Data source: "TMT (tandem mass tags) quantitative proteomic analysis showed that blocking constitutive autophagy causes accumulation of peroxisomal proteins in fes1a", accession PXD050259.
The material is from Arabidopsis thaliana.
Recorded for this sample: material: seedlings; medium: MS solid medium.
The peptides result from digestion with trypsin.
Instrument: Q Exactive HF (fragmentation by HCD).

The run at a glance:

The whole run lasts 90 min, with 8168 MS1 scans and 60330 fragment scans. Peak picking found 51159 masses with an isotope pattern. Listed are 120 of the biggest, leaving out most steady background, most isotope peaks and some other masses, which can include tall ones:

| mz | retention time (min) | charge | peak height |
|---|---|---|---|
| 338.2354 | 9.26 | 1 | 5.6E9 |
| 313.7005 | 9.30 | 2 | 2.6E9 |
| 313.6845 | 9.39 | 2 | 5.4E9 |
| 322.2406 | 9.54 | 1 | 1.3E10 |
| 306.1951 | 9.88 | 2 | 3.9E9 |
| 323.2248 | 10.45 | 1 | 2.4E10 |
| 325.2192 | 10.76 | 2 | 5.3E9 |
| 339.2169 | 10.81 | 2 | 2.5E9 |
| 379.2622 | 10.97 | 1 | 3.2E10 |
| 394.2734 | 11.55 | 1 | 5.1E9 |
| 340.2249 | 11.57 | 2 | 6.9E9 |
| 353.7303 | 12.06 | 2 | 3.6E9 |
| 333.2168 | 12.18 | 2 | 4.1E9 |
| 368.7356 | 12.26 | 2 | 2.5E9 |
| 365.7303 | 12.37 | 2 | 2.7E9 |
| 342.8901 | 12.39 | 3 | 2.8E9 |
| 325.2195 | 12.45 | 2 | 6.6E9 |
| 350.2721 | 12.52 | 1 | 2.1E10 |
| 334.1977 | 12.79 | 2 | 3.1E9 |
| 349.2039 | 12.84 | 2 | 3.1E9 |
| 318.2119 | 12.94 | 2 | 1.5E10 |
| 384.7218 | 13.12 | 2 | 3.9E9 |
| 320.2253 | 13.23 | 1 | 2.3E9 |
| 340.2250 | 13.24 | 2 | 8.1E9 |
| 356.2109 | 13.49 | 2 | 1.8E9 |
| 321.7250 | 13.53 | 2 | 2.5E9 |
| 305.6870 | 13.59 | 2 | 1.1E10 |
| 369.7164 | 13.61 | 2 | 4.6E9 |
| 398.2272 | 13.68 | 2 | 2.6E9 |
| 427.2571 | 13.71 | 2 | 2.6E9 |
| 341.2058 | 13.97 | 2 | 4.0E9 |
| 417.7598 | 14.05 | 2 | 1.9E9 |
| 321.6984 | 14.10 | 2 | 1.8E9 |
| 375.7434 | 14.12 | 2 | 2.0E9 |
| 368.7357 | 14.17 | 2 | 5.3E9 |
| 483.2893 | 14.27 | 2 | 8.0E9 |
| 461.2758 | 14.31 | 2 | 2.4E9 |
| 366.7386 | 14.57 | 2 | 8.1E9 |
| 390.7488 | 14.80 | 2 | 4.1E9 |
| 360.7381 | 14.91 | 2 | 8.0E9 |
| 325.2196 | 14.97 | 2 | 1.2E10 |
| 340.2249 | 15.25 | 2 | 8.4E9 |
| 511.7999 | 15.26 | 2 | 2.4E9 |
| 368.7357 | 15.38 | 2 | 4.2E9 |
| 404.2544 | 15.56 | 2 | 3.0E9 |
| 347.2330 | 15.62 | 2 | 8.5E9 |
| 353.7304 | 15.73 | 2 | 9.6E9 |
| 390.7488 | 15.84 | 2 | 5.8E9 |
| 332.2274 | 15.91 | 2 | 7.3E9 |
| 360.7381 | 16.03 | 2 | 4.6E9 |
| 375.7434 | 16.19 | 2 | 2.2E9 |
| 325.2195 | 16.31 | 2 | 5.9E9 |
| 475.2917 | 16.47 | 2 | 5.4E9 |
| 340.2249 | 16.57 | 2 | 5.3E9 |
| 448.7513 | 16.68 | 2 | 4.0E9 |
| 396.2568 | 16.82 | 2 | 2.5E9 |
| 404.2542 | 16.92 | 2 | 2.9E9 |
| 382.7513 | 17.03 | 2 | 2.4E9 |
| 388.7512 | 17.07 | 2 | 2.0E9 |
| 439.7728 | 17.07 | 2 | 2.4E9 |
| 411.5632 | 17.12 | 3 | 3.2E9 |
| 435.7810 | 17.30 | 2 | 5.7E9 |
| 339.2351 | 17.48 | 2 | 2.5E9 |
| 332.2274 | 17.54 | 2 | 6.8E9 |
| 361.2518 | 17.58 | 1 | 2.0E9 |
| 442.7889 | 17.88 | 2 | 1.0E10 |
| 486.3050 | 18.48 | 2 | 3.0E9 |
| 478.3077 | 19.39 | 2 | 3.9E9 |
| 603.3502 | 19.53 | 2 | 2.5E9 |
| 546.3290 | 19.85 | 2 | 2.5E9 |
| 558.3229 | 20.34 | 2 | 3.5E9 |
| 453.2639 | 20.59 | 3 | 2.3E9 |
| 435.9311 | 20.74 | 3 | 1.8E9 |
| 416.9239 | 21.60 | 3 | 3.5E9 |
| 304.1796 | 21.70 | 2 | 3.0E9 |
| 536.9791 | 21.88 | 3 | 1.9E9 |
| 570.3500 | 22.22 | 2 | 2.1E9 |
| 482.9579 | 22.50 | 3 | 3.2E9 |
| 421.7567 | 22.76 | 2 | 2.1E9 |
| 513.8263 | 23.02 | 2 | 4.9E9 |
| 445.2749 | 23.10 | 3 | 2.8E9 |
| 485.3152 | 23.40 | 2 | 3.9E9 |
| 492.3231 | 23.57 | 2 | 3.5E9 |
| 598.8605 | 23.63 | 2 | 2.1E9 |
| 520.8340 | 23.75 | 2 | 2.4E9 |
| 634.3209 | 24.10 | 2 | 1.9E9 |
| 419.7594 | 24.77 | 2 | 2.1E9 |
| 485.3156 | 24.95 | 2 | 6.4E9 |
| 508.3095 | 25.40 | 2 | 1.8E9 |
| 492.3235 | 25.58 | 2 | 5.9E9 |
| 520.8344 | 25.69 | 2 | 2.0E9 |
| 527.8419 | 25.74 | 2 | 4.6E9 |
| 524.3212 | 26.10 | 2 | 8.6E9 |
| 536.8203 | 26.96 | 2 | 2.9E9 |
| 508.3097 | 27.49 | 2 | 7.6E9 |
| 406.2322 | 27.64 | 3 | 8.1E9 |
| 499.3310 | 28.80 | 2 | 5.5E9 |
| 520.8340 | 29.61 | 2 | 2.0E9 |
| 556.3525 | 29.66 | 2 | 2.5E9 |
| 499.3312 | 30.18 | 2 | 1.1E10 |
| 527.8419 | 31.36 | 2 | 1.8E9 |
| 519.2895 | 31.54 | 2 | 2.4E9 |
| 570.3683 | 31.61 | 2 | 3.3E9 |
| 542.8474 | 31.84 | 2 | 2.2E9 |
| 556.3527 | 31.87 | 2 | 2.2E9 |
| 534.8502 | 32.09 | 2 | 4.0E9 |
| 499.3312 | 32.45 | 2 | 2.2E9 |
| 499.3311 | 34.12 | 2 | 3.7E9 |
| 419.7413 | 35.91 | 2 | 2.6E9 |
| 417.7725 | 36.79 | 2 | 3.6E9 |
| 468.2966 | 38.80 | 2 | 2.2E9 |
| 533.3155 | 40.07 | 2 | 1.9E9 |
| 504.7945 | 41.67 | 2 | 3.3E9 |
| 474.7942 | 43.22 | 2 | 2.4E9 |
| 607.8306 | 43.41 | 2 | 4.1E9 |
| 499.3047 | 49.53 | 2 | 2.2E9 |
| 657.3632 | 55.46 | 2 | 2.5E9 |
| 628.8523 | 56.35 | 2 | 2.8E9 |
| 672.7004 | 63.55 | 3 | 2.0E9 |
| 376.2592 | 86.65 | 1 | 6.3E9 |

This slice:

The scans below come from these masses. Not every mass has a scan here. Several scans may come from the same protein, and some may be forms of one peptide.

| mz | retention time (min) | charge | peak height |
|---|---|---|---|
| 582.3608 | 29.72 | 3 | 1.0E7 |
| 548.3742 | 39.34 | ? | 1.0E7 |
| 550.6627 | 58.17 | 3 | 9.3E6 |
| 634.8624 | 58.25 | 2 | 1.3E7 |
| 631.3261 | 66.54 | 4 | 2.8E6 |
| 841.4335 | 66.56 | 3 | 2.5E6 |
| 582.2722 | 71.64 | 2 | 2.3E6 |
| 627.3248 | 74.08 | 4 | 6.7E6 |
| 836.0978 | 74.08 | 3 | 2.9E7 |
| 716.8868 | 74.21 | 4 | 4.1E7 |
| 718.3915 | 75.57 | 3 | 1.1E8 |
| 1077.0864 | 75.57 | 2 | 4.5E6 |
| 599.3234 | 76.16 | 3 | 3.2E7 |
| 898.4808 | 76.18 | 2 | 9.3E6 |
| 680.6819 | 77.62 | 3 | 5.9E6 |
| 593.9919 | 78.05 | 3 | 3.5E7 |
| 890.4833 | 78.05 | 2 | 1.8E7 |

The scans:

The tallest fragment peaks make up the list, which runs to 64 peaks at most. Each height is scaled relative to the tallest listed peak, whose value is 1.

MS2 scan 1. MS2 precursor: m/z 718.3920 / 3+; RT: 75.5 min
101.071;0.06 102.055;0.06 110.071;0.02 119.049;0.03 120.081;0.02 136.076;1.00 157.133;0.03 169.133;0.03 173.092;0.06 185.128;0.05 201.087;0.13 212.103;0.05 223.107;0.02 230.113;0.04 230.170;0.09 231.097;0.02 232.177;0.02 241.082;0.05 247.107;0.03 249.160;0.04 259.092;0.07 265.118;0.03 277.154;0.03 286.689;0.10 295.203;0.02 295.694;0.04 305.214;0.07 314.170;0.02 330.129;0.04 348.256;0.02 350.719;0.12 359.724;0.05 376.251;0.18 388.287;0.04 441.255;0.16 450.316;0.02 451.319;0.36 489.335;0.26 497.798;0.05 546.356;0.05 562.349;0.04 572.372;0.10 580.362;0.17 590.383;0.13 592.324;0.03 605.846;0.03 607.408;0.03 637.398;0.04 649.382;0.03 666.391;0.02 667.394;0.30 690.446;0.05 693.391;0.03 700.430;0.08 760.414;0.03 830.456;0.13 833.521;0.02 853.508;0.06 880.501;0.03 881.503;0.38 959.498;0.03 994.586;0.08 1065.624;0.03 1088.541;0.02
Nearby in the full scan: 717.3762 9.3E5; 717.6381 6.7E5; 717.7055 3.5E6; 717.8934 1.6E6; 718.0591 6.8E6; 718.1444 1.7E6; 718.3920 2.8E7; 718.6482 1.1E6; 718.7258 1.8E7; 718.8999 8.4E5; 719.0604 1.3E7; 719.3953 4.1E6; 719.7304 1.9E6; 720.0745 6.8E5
Match: (tmtpro)-AITQYLAEEYSEK(tmtpro)
Estimated confidence: secure
Source protein: Glutathione S-transferase F8, chloroplastic (GSTF8, Q96266)
Assigned peaks: {"136.076": "immonium Y", "881.503": "b5", "451.319": "y1", "667.394": "y3", "489.335": "b2", "376.251": "b1", "580.362": "y2", "201.087": "internal-AE", "590.383": "b3", "830.456": "y4", "572.372": "b3-H2O", "994.586": "b6", "700.430": "b4-H2O", "305.214": "intact tag", "259.092": "internal-EE", "853.508": "a5", "101.071": "immonium Q", "102.055": "immonium E", "173.092": "internal-AE-CO", "241.082": "internal-EE-H2O", "185.128": "internal-LA", "212.103": "internal-TQ-H2O", "330.129": "internal-AEE", "230.113": "internal-TQ", "249.160": "internal-YL-CO", "562.349": "y2-H2O", "959.498": "y5", "277.154": "internal-YL", "1065.624": "b7", "649.382": "y3-H2O", "157.133": "internal-LA-CO", "314.170": "internal-LAE", "348.256": "a1", "231.097": "internal-EE-CO", "1088.541": "y6"}

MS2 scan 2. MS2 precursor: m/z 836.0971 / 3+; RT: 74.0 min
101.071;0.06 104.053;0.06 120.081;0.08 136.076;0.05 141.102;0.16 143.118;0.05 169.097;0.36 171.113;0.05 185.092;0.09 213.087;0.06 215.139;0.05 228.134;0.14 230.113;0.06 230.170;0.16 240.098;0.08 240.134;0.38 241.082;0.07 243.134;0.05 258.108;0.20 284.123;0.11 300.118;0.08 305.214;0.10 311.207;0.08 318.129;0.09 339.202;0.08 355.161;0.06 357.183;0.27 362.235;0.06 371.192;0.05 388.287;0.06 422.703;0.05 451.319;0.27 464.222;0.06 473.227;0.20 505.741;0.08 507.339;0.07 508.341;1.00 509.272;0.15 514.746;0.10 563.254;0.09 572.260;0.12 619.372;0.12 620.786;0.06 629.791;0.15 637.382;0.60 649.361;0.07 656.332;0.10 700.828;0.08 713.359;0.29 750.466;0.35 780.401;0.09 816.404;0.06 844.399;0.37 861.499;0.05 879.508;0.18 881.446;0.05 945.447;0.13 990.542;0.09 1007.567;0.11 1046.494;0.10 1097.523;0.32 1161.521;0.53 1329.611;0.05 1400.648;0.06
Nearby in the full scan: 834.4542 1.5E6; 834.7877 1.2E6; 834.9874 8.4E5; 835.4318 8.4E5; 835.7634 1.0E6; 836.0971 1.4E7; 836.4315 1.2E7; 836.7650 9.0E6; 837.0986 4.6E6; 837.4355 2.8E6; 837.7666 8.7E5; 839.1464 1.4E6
Match: (tmtpro)-GM(ox)FGMTTDPAAVQELEGK(tmtpro)
Estimated confidence: secure
Source protein: Glutathione S-transferase F8, chloroplastic (GSTF8, Q96266)
Assigned peaks: {"508.341": "y2", "637.382": "y3", "1161.521": "b8", "240.134": "internal-PAA", "844.399": "b5", "169.097": "internal-PA", "750.466": "y4", "1097.523": "b8-CH4SO", "713.359": "b4", "451.319": "y1", "258.108": "internal-QE", "879.508": "y5", "141.102": "internal-PA-CO", "509.272": "b2", "228.134": "internal-VQ", "945.447": "b6", "619.372": "y3-H2O", "1007.567": "y6", "284.123": "internal-DPA", "305.214": "intact tag", "656.332": "b3", "1046.494": "b7", "780.401": "b5-CH4SO", "318.129": "internal-TTD", "185.092": "internal-DP-CO", "990.542": "y6-NH3", "339.202": "internal-PAAV", "300.118": "internal-TTD-H2O", "240.098": "internal-QE-H2O", "120.081": "immonium F", "649.361": "b4-CH4SO", "101.071": "immonium Q", "213.087": "internal-DP", "355.161": "internal-DPAA", "230.113": "internal-QE-CO", "104.053": "immonium M", "816.404": "a5", "1400.648": "b11", "362.235": "b1", "861.499": "y5-H2O", "371.192": "internal-QEL", "215.139": "internal-EL-CO", "881.446": "b6-CH4SO", "171.113": "internal-AV", "143.118": "internal-AV-CO", "1329.611": "b10", "243.134": "internal-EL"}

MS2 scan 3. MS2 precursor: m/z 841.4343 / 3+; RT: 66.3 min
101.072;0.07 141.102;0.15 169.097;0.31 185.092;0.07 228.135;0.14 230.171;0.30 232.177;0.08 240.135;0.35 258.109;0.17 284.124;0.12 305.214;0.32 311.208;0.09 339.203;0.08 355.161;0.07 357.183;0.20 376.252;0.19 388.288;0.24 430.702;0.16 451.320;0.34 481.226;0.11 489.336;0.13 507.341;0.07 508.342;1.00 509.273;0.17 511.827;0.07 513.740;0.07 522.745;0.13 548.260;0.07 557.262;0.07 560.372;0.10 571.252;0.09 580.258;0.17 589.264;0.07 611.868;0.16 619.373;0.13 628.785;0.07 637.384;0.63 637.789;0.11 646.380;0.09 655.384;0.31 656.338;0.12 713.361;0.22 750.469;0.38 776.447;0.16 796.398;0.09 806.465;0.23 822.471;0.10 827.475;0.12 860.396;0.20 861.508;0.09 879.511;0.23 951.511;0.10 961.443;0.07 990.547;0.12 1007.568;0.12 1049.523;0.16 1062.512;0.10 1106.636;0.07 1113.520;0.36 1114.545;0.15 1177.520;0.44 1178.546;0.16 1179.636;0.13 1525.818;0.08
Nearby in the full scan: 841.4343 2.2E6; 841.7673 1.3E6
Against scan 2, the neutral mass is about 16.01 Da heavier. Recurring here: scan 2's b3, b4, y1, y2, y3, y4, y5 and y6. Moved by the same mass: scan 2's b5 to 860.396, b6 to 961.443, b8 to 1177.520.
Match: (tmtpro)-GM(ox)FGM(ox)TTDPAAVQELEGK(tmtpro)
Estimated confidence: secure
Source protein: Glutathione S-transferase F8, chloroplastic (GSTF8, Q96266)
Assigned peaks: {"508.342": "y2", "637.384": "y3", "1177.520": "b8", "750.469": "y4", "1113.520": "b8-CH4SO", "240.135": "internal-PAA", "451.320": "y1", "305.214": "intact tag", "879.511": "y5", "713.361": "b4", "860.396": "b5", "509.273": "b2", "619.373": "y3-H2O", "284.124": "internal-DPA", "656.338": "b3", "1007.568": "y6", "990.547": "y6-NH3", "796.398": "b5-CH4SO", "861.508": "y5-H2O", "339.203": "internal-PAAV", "1106.636": "y7", "961.443": "b6", "101.072": "immonium Q", "355.161": "internal-DPAA"}

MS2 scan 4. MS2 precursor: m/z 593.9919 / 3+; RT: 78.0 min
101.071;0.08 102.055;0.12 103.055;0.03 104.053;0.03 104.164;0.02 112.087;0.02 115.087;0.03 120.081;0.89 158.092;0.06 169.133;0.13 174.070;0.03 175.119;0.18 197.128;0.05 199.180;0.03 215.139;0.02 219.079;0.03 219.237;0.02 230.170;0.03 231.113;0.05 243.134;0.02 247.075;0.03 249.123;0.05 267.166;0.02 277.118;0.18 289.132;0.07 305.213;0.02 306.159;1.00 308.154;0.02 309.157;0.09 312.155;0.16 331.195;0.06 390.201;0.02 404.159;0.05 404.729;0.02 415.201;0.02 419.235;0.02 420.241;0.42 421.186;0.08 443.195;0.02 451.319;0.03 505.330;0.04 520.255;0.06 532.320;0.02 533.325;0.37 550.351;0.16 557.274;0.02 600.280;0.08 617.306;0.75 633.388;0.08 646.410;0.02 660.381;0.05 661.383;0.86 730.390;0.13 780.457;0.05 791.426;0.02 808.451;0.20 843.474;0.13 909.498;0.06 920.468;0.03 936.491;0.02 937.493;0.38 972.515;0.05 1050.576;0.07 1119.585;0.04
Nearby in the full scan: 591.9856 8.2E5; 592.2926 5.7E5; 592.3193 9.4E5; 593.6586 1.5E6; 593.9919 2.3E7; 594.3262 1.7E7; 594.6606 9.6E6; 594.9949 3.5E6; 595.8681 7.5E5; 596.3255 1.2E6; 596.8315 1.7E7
Match: (tmtpro)-DLQFELIPVDMR
Estimated confidence: secure
Source protein: Glutathione S-transferase F8, chloroplastic (GSTF8, Q96266)
Assigned peaks: {"306.159": "y2", "120.081": "immonium F", "661.383": "b3", "617.306": "y5", "420.241": "b1", "937.493": "b5", "533.325": "b2", "808.451": "b4", "277.118": "internal-FE", "175.119": "y1", "312.155": "internal-PVD", "169.133": "internal-PV-CO", "843.474": "y7", "730.390": "y6", "102.055": "immonium E", "309.157": "y5++", "101.071": "immonium Q", "633.388": "a3", "421.186": "y3", "600.280": "y5-NH3", "289.132": "y2-NH3", "1050.576": "b6", "520.255": "y4", "909.498": "a5", "158.092": "y1-NH3", "249.123": "internal-FE-CO", "197.128": "internal-PV", "780.457": "a4", "404.159": "y3-NH3", "972.515": "y8", "505.330": "a2", "1119.585": "y9", "219.079": "internal-DM-CO", "920.468": "b5-NH3", "104.053": "immonium M", "247.075": "internal-DM", "443.195": "internal-PVDM", "791.426": "b4-NH3", "305.213": "intact tag", "215.139": "internal-EL-CO", "243.134": "internal-EL", "390.201": "internal-FEL", "112.087": "immonium R-NH3"}

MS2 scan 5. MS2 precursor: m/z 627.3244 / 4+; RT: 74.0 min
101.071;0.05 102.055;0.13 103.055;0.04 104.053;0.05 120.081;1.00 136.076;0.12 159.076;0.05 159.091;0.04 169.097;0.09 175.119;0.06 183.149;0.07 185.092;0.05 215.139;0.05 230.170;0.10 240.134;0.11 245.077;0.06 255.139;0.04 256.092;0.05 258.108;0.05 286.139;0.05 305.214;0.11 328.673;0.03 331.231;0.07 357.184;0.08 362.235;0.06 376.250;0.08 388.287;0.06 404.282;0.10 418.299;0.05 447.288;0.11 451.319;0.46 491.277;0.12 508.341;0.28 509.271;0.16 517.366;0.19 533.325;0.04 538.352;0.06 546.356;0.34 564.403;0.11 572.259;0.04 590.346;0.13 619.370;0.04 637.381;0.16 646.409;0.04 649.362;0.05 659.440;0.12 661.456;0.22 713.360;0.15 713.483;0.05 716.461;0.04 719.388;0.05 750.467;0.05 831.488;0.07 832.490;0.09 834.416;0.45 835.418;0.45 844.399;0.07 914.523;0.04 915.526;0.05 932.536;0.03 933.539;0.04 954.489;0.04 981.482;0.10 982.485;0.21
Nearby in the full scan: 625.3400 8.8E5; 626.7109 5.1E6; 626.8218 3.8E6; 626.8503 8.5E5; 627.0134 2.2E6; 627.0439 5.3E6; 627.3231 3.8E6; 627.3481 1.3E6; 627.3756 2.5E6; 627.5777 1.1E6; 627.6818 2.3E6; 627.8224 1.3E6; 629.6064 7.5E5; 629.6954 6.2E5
The same neutral mass as scan 2, in a different charge state and at about the same time. Shared peaks include that scan's b1, b2, b4, b5, y1, y2, y3 and y4.
Match: (tmtpro)-GM(ox)FGMTTDPAAVQELEGK(tmtpro)
Estimated confidence: probable
Source protein: Glutathione S-transferase F8, chloroplastic (GSTF8, Q96266)
Assigned peaks: {"120.081": "immonium F", "451.319": "y1", "508.341": "y2", "637.381": "y3", "509.271": "b2", "713.360": "b4", "102.055": "immonium E", "305.214": "intact tag", "240.134": "internal-PAA", "844.399": "b5", "362.235": "b1", "750.467": "y4", "104.053": "immonium M", "649.362": "b4-CH4SO", "101.071": "immonium Q", "619.370": "y3-H2O"}
Looks chimeric with: (tmtpro)-AAVIGDTIGDPLK(tmtpro) (3+), giving b2 447.288, b3 546.356, y2 564.403, b4 659.440, y3 661.456, b5 716.461, b6 831.488, b7 932.536

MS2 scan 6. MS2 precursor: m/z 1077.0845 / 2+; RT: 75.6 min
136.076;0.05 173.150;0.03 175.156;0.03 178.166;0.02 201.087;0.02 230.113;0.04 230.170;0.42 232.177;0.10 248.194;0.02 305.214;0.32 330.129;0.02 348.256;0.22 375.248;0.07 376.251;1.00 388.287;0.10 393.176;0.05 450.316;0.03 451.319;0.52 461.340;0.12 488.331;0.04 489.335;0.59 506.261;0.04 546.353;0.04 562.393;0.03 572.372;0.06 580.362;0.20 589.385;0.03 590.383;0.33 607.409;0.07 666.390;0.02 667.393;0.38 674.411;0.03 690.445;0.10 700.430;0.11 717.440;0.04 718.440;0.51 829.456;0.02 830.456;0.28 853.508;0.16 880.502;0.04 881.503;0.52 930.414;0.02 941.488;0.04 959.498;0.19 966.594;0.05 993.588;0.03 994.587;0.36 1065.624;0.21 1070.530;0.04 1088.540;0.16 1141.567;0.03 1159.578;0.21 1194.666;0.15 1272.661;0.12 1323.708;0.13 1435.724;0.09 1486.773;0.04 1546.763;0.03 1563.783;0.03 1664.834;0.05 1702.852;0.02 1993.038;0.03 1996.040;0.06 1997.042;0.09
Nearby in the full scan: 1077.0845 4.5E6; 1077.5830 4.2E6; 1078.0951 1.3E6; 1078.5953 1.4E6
Same neutral mass as scan 1, in a different charge state and at about the same time. Recurring here: scan 1's b6, b7, y1, y2, y3, y4, y5 and y6.
Match: (tmtpro)-AITQYLAEEYSEK(tmtpro)
Estimated confidence: secure
Source protein: Glutathione S-transferase F8, chloroplastic (GSTF8, Q96266)
Assigned peaks: {"376.251": "b1", "489.335": "b2", "451.319": "y1", "881.503": "b5", "718.440": "b4", "667.393": "y3", "994.587": "b6", "590.383": "b3", "305.214": "intact tag", "830.456": "y4", "348.256": "a1", "1159.578": "y7", "1065.624": "b7", "580.362": "y2", "959.498": "y5", "1088.540": "y6", "853.508": "a5", "1194.666": "b8", "1323.708": "b9", "461.340": "a2", "1272.661": "y8", "700.430": "b4-H2O", "690.445": "a4", "1435.724": "y9", "572.372": "b3-H2O", "1664.834": "y11", "136.076": "immonium Y", "393.176": "internal-TQY", "966.594": "a6", "230.113": "internal-TQ", "1486.773": "b10", "1070.530": "y6-H2O", "941.488": "y5-H2O", "506.261": "internal-ITQY", "1563.783": "y10", "1141.567": "y7-H2O", "562.393": "a3", "1546.763": "y10-NH3", "1702.852": "b12", "330.129": "internal-AEE", "201.087": "internal-AE"}

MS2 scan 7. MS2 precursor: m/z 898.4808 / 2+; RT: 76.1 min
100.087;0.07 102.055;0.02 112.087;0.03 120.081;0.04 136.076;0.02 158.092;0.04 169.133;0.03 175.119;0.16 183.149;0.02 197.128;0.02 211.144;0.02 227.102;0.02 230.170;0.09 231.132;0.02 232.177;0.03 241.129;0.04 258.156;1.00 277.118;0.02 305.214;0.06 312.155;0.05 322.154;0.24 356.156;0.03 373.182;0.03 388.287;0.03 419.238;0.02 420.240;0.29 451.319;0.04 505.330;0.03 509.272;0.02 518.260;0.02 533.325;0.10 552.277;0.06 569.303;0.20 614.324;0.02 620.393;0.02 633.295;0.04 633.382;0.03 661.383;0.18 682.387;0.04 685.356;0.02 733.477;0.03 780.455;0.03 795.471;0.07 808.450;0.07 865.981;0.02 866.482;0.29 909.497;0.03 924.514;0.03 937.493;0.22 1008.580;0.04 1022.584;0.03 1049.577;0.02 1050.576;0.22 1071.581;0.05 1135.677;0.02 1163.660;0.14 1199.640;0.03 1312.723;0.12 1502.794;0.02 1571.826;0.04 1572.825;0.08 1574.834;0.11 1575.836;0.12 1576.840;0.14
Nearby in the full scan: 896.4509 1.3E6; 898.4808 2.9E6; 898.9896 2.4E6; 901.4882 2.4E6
Relative to scan 4, this peptide measures about 15.99 Da heavier. The peaks in common include that scan's b1, b2, b3, b4, b5, b6 and y1. Moved by the same mass: scan 4's y2 to 322.154, y5 to 633.295.
Match: (tmtpro)-DLQFELIPVDM(ox)R
Estimated confidence: secure
Source protein: Glutathione S-transferase F8, chloroplastic (GSTF8, Q96266)
Assigned peaks: {"258.156": "y2-CH4SO", "866.482": "precursor-CH4SO++", "420.240": "b1", "322.154": "y2", "1050.576": "b6", "937.493": "b5", "569.303": "y5-CH4SO", "661.383": "b3", "175.119": "y1", "1163.660": "b7", "1312.723": "y11-CH4SO", "533.325": "b2", "808.450": "b4", "795.471": "y7-CH4SO", "305.214": "intact tag", "1071.581": "y9-CH4SO", "312.155": "internal-PVD", "158.092": "y1-NH3", "633.295": "y5", "120.081": "immonium F", "682.387": "y6-CH4SO", "780.455": "a4", "633.382": "a3", "112.087": "immonium R-NH3", "909.497": "a5", "924.514": "y8-CH4SO", "1199.640": "y10-CH4SO", "1022.584": "a6", "373.182": "y3-CH4SO", "505.330": "a2", "102.055": "immonium E", "518.260": "internal-LQFE"}

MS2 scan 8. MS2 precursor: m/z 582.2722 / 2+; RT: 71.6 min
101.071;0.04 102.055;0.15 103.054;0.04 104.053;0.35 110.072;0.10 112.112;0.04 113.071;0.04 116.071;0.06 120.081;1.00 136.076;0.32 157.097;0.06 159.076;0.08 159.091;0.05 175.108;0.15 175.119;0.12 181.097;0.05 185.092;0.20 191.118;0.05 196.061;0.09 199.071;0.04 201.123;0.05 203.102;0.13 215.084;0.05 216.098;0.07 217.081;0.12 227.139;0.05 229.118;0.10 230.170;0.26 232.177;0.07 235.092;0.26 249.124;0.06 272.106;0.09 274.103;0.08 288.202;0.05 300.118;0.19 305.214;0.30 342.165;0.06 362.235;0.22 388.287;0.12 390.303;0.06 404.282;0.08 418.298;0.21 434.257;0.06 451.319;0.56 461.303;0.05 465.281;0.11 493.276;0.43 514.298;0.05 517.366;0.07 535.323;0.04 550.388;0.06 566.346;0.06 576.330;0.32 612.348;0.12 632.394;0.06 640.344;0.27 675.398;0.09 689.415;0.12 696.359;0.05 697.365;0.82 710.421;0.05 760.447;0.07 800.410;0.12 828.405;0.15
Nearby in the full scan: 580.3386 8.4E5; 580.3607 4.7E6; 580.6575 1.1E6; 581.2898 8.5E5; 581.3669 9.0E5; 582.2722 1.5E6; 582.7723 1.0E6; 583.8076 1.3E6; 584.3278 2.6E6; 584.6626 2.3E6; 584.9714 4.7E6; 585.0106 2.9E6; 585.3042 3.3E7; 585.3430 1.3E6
Match: (tmtpro)-GMFGMTTD
Estimated confidence: secure
Source protein: Glutathione S-transferase F8, chloroplastic (GSTF8, Q96266)
Assigned peaks: {"120.081": "immonium F", "697.365": "b4", "493.276": "b2", "104.053": "immonium M", "305.214": "intact tag", "640.344": "b3", "235.092": "y2", "362.235": "b1", "185.092": "internal-TT-H2O", "828.405": "b5", "175.108": "internal-TT-CO", "203.102": "internal-TT", "800.410": "a5", "217.081": "y2-H2O", "612.348": "a3", "465.281": "a2"}

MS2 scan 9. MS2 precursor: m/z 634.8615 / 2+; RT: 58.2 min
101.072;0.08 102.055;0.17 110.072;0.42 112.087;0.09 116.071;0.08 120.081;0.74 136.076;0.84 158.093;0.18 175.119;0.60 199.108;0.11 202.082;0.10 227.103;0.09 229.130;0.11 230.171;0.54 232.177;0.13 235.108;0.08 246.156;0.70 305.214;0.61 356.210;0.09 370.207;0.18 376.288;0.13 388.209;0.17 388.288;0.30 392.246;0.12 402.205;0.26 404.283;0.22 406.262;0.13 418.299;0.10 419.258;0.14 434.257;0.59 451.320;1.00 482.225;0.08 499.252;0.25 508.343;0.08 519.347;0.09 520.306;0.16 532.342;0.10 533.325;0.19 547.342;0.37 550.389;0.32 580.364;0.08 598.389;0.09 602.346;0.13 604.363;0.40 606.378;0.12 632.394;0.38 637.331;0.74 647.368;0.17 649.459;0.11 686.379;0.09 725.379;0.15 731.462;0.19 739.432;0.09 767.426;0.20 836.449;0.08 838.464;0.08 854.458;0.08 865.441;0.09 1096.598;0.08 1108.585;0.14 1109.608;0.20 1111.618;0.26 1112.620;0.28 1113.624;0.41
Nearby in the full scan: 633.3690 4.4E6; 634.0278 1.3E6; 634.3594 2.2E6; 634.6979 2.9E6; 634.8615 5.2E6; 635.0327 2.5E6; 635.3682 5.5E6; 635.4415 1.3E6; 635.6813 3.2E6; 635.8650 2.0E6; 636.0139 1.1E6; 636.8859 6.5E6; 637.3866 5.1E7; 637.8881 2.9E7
Match: (tmtpro)-VLDVYEAR
Estimated confidence: secure
Source protein: Glutathione S-transferase F8, chloroplastic (GSTF8, Q96266) (or a close relative)
Assigned peaks: {"136.076": "immonium Y", "637.331": "y5", "246.156": "y2", "305.214": "intact tag", "175.119": "y1", "632.394": "b3", "404.283": "b1", "731.462": "b4", "158.093": "y1-NH3", "102.055": "immonium E", "376.288": "a1", "229.130": "y2-NH3", "112.087": "immonium R-NH3", "865.441": "y7"}

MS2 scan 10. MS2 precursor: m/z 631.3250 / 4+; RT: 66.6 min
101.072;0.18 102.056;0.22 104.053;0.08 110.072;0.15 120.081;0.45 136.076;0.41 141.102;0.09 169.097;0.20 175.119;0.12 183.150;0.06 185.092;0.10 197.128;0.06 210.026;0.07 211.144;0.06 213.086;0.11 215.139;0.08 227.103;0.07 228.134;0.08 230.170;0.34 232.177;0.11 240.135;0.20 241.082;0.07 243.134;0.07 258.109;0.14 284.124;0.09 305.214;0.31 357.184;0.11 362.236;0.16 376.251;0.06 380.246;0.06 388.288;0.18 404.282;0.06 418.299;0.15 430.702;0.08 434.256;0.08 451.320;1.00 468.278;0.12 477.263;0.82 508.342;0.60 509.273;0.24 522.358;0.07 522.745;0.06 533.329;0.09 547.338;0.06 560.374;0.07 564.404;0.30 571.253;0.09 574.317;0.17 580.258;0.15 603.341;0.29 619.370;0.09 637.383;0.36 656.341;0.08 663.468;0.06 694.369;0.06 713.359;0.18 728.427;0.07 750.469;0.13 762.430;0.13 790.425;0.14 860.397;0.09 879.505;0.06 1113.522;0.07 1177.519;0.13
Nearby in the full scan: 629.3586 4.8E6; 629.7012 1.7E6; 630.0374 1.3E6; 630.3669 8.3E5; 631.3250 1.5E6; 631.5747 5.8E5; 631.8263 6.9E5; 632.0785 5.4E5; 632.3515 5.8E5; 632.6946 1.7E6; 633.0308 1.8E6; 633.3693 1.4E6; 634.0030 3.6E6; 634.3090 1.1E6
Same neutral mass as scan 3, in a different charge state and at about the same time. Shared peaks include scan 3's b4, b5, b8, y1, y2, y3, y4 and y5.
Match: (tmtpro)-GM(ox)FGM(ox)TTDPAAVQELEGK(tmtpro)
Estimated confidence: secure
Source protein: Glutathione S-transferase F8, chloroplastic (GSTF8, Q96266)
Assigned peaks: {"451.320": "y1", "508.342": "y2", "120.081": "immonium F", "637.383": "y3", "305.214": "intact tag", "509.273": "b2", "102.056": "immonium E", "240.135": "internal-PAA", "101.072": "immonium Q", "713.359": "b4", "362.236": "b1", "1177.519": "b8", "750.469": "y4", "860.397": "b5", "284.124": "internal-DPA", "619.370": "y3-H2O", "104.053": "immonium M", "656.341": "b3", "1113.522": "b8-CH4SO", "879.505": "y5"}

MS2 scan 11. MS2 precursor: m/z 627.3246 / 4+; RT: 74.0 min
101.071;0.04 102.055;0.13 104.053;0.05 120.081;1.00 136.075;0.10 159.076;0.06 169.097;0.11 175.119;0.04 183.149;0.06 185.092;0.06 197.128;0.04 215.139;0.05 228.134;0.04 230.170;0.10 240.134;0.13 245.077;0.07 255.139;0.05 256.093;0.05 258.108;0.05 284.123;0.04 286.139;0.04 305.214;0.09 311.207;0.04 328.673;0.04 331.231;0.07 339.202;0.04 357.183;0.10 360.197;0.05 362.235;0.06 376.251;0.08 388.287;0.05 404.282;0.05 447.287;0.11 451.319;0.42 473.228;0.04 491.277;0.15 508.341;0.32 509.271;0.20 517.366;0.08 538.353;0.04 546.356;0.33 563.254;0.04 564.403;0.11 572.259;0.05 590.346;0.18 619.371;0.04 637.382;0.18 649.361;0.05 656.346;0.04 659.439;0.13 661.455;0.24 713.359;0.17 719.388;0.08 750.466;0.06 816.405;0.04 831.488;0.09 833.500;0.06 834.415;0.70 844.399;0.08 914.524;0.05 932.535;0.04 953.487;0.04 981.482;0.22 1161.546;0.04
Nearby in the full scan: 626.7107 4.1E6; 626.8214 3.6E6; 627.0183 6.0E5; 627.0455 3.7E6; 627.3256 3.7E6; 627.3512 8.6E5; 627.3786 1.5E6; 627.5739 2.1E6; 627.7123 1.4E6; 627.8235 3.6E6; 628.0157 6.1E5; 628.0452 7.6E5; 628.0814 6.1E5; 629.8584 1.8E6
The same neutral mass as scan 2, in a different charge state and at about the same time. The peaks in common include that scan's b1, b2, b4, b5, y1, y2, y3 and y4.
Match: (tmtpro)-GM(ox)FGMTTDPAAVQELEGK(tmtpro)
Estimated confidence: secure
Source protein: Glutathione S-transferase F8, chloroplastic (GSTF8, Q96266)
Assigned peaks: {"120.081": "immonium F", "451.319": "y1", "508.341": "y2", "509.271": "b2", "637.382": "y3", "713.359": "b4", "102.055": "immonium E", "240.134": "internal-PAA", "305.214": "intact tag", "844.399": "b5", "750.466": "y4", "362.235": "b1", "104.053": "immonium M", "649.361": "b4-CH4SO", "101.071": "immonium Q", "339.202": "internal-PAAV", "619.371": "y3-H2O", "284.123": "internal-DPA", "816.405": "a5"}
Looks chimeric with: (tmtpro)-AAVIGDTIGDPLK(tmtpro) (3+), giving b2 447.287, b3 546.356, y2 564.403, b4 659.439, y3 661.455, b6 831.488, y5 833.500, b7 932.535

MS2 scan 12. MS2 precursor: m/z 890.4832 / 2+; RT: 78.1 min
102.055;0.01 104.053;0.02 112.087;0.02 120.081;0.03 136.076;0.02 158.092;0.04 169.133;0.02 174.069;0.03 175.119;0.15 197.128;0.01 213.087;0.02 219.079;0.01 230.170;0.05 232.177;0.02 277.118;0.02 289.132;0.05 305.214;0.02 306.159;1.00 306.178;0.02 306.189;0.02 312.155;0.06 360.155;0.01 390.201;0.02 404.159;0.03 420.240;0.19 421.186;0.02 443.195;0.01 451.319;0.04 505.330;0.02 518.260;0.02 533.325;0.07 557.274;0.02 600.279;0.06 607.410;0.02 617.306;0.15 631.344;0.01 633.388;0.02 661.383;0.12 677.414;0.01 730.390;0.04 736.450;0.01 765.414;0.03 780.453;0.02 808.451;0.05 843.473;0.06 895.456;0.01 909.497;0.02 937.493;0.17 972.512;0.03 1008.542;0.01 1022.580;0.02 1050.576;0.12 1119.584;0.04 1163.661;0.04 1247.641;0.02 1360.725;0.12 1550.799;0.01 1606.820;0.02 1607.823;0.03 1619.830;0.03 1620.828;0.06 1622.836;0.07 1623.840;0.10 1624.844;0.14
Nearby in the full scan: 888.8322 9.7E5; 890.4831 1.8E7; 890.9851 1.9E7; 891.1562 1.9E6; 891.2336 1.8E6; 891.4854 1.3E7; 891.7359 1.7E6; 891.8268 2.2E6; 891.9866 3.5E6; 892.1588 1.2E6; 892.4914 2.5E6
The same neutral mass as scan 4, in a different charge state and at about the same time. The peaks in common include that scan's y1, y2, y3, y5, y6, y7, y8 and y9.
Match: (tmtpro)-DLQFELIPVDMR
Estimated confidence: secure
Source protein: Glutathione S-transferase F8, chloroplastic (GSTF8, Q96266)
Assigned peaks: {"306.159": "y2", "420.240": "b1", "937.493": "b5", "175.119": "y1", "617.306": "y5", "661.383": "b3", "1050.576": "b6", "1360.725": "y11", "533.325": "b2", "843.473": "y7", "600.279": "y5-NH3", "312.155": "internal-PVD", "289.132": "y2-NH3", "808.451": "b4", "1163.661": "b7", "1119.584": "y9", "158.092": "y1-NH3", "730.390": "y6", "120.081": "immonium F", "404.159": "y3-NH3", "972.512": "y8", "305.214": "intact tag", "421.186": "y3", "633.388": "a3", "518.260": "internal-LQFE", "277.118": "internal-FE", "169.133": "internal-PV-CO", "909.497": "a5", "1022.580": "a6", "1247.641": "y10", "390.201": "internal-FEL", "112.087": "immonium R-NH3", "505.330": "a2", "104.053": "immonium M", "780.453": "a4", "197.128": "internal-PV", "443.195": "internal-PVDM", "102.055": "immonium E"}

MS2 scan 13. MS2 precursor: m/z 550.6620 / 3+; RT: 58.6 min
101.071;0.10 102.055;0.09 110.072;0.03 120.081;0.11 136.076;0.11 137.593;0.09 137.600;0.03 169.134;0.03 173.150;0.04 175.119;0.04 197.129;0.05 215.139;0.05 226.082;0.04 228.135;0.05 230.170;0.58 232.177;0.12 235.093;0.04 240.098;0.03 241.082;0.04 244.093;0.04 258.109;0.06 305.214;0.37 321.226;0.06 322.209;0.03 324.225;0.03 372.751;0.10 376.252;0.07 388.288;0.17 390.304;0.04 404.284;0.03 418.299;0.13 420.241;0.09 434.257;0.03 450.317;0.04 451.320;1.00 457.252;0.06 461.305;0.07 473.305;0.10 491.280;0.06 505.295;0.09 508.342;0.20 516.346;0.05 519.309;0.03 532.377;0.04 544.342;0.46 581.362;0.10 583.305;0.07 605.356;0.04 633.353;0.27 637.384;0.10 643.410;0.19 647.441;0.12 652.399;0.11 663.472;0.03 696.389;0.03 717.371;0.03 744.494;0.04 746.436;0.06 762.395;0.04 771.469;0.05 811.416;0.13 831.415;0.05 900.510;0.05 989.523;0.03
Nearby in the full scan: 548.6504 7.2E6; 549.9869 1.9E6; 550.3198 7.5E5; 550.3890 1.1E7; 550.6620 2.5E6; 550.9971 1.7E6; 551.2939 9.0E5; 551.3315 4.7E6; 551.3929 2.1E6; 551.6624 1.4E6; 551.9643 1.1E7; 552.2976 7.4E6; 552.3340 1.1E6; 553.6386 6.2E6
Relative to scan 5, this peptide measures about 856.30 Da lighter. The peaks in common include that scan's y1, y2 and y3.
Match: (tmtpro)-PAAVQELEGK(tmtpro)
Estimated confidence: secure
Source protein: Glutathione S-transferase F8, chloroplastic (GSTF8, Q96266)
Assigned peaks: {"451.320": "y1", "544.342": "b3", "305.214": "intact tag", "508.342": "y2", "643.410": "b4", "637.384": "y3", "101.071": "immonium Q", "473.305": "b2", "102.055": "immonium E", "771.469": "b5", "516.346": "a3", "900.510": "b6"}

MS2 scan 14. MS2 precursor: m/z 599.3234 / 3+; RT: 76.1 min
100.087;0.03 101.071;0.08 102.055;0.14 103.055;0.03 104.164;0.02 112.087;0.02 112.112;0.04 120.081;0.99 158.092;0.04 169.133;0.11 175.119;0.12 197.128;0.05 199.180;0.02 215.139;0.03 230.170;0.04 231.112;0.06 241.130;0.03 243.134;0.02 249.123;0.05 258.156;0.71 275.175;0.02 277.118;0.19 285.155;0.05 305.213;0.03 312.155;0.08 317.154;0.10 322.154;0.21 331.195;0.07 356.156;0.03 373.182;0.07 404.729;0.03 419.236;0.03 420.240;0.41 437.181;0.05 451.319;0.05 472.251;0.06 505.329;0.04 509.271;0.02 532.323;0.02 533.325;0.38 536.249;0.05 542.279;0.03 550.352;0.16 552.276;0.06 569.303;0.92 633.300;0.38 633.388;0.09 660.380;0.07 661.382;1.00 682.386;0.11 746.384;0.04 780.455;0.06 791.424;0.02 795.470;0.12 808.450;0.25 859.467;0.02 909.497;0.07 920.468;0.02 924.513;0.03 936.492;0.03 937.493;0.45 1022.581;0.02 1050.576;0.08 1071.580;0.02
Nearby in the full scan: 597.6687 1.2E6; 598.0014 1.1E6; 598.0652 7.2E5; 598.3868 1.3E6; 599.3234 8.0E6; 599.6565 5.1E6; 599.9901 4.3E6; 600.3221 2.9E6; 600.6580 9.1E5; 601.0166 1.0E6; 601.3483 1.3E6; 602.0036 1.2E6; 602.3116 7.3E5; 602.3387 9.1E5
The same neutral mass as scan 7, at another charge and at about the same time. Shared peaks include that scan's b2, b3, b4, b5, b6, y1, y2 and y5.
Match: (tmtpro)-DLQFELIPVDM(ox)R
Estimated confidence: secure
Source protein: Glutathione S-transferase F8, chloroplastic (GSTF8, Q96266)
Assigned peaks: {"661.382": "b3", "120.081": "immonium F", "569.303": "y5-CH4SO", "258.156": "y2-CH4SO", "937.493": "b5", "420.240": "b1", "633.300": "y5", "533.325": "b2", "808.450": "b4", "322.154": "y2", "277.118": "internal-FE", "102.055": "immonium E", "175.119": "y1", "795.470": "y7-CH4SO", "682.386": "y6-CH4SO", "169.133": "internal-PV-CO", "317.154": "y5++", "633.388": "a3", "101.071": "immonium Q", "1050.576": "b6", "312.155": "internal-PVD", "373.182": "y3-CH4SO", "909.497": "a5", "780.455": "a4", "472.251": "y4-CH4SO", "536.249": "y4", "249.123": "internal-FE-CO", "197.128": "internal-PV", "437.181": "y3", "285.155": "y5-CH4SO++", "505.329": "a2", "158.092": "y1-NH3", "746.384": "y6", "924.513": "y8-CH4SO", "305.213": "intact tag", "215.139": "internal-EL-CO", "112.087": "immonium R-NH3", "859.467": "y7", "1071.580": "y9-CH4SO", "920.468": "b5-NH3", "1022.581": "a6", "791.424": "b4-NH3", "243.134": "internal-EL"}

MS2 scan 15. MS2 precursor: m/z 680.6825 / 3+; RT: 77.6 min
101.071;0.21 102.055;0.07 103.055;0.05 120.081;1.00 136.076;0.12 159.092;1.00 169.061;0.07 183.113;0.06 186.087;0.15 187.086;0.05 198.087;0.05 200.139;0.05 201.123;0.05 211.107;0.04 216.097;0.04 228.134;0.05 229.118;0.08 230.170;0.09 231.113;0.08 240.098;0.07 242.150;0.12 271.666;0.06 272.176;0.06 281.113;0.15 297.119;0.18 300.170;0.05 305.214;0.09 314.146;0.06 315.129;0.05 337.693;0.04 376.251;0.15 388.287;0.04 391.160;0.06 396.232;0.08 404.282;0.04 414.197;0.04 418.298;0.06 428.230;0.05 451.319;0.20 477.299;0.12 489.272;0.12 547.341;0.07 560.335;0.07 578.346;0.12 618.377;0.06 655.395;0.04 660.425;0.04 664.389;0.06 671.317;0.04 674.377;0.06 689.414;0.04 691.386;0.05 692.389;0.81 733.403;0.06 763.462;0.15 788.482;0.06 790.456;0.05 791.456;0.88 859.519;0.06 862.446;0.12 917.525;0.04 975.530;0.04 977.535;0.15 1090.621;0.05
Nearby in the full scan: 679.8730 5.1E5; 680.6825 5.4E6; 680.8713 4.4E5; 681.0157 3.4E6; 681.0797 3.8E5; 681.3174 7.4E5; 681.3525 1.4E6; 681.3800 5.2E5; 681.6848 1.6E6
Match: (tmtpro)-ATTNVWLQVEGQQFD
Estimated confidence: secure
Source protein: Glutathione S-transferase F8, chloroplastic (GSTF8, Q96266)
Assigned peaks: {"159.092": "immonium W", "120.081": "immonium F", "791.456": "b5", "692.389": "b4", "101.071": "immonium Q", "297.119": "internal-EGQ-H2O", "281.113": "y2", "376.251": "b1", "977.535": "b6", "763.462": "a5", "186.087": "internal-GQ", "242.150": "internal-LQ", "578.346": "b3", "477.299": "b2", "305.214": "intact tag", "229.118": "internal-VE", "102.055": "immonium E", "560.335": "b3-H2O", "272.176": "internal-WL-CO", "391.160": "y3-H2O", "314.146": "internal-GQQ", "664.389": "a4", "674.377": "b4-H2O", "1090.621": "b7", "428.230": "internal-WLQ", "200.139": "internal-QV-CO", "201.123": "internal-VE-CO", "228.134": "internal-QV", "300.170": "internal-WL", "198.087": "internal-TN-H2O", "315.129": "internal-EGQ", "414.197": "internal-QVEG", "211.107": "internal-VE-H2O", "216.097": "internal-TN"}

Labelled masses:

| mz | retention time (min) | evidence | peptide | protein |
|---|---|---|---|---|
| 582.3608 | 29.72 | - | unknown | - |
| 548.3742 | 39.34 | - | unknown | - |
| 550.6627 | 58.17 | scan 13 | (tmtpro)-PAAVQELEGK(tmtpro) | GSTF8 |
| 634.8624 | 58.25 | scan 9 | (tmtpro)-VLDVYEAR | GSTF8 (or a close relative) |
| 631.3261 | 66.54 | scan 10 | (tmtpro)-GM(ox)FGM(ox)TTDPAAVQELEGK(tmtpro) | GSTF8 |
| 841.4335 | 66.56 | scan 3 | (tmtpro)-GM(ox)FGM(ox)TTDPAAVQELEGK(tmtpro) | GSTF8 |
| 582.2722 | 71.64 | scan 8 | (tmtpro)-GMFGMTTD | GSTF8 |
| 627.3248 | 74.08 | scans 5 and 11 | (tmtpro)-GM(ox)FGMTTDPAAVQELEGK(tmtpro) | GSTF8 |
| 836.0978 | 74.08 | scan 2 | (tmtpro)-GM(ox)FGMTTDPAAVQELEGK(tmtpro) | GSTF8 |
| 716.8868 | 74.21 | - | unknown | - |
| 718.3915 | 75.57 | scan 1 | (tmtpro)-AITQYLAEEYSEK(tmtpro) | GSTF8 |
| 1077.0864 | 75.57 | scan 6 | (tmtpro)-AITQYLAEEYSEK(tmtpro) | GSTF8 |
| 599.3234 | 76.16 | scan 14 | (tmtpro)-DLQFELIPVDM(ox)R | GSTF8 |
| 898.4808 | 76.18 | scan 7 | (tmtpro)-DLQFELIPVDM(ox)R | GSTF8 |
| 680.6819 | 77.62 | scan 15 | (tmtpro)-ATTNVWLQVEGQQFD | GSTF8 |
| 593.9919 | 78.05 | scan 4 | (tmtpro)-DLQFELIPVDMR | GSTF8 |
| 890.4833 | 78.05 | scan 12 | (tmtpro)-DLQFELIPVDMR | GSTF8 |

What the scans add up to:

- Scans 1, 2, 3, 4, 5, 6, 7, 8, 9, 10, 11, 12, 13, 14 and 15: 7 peptides of Glutathione S-transferase F8, chloroplastic (GSTF8, Q96266). These scans cover residues 74-85, 118-130, 144-158, 172-189 and 193-200 of its 263 residues. 1 of the peptides could also come from a close relative.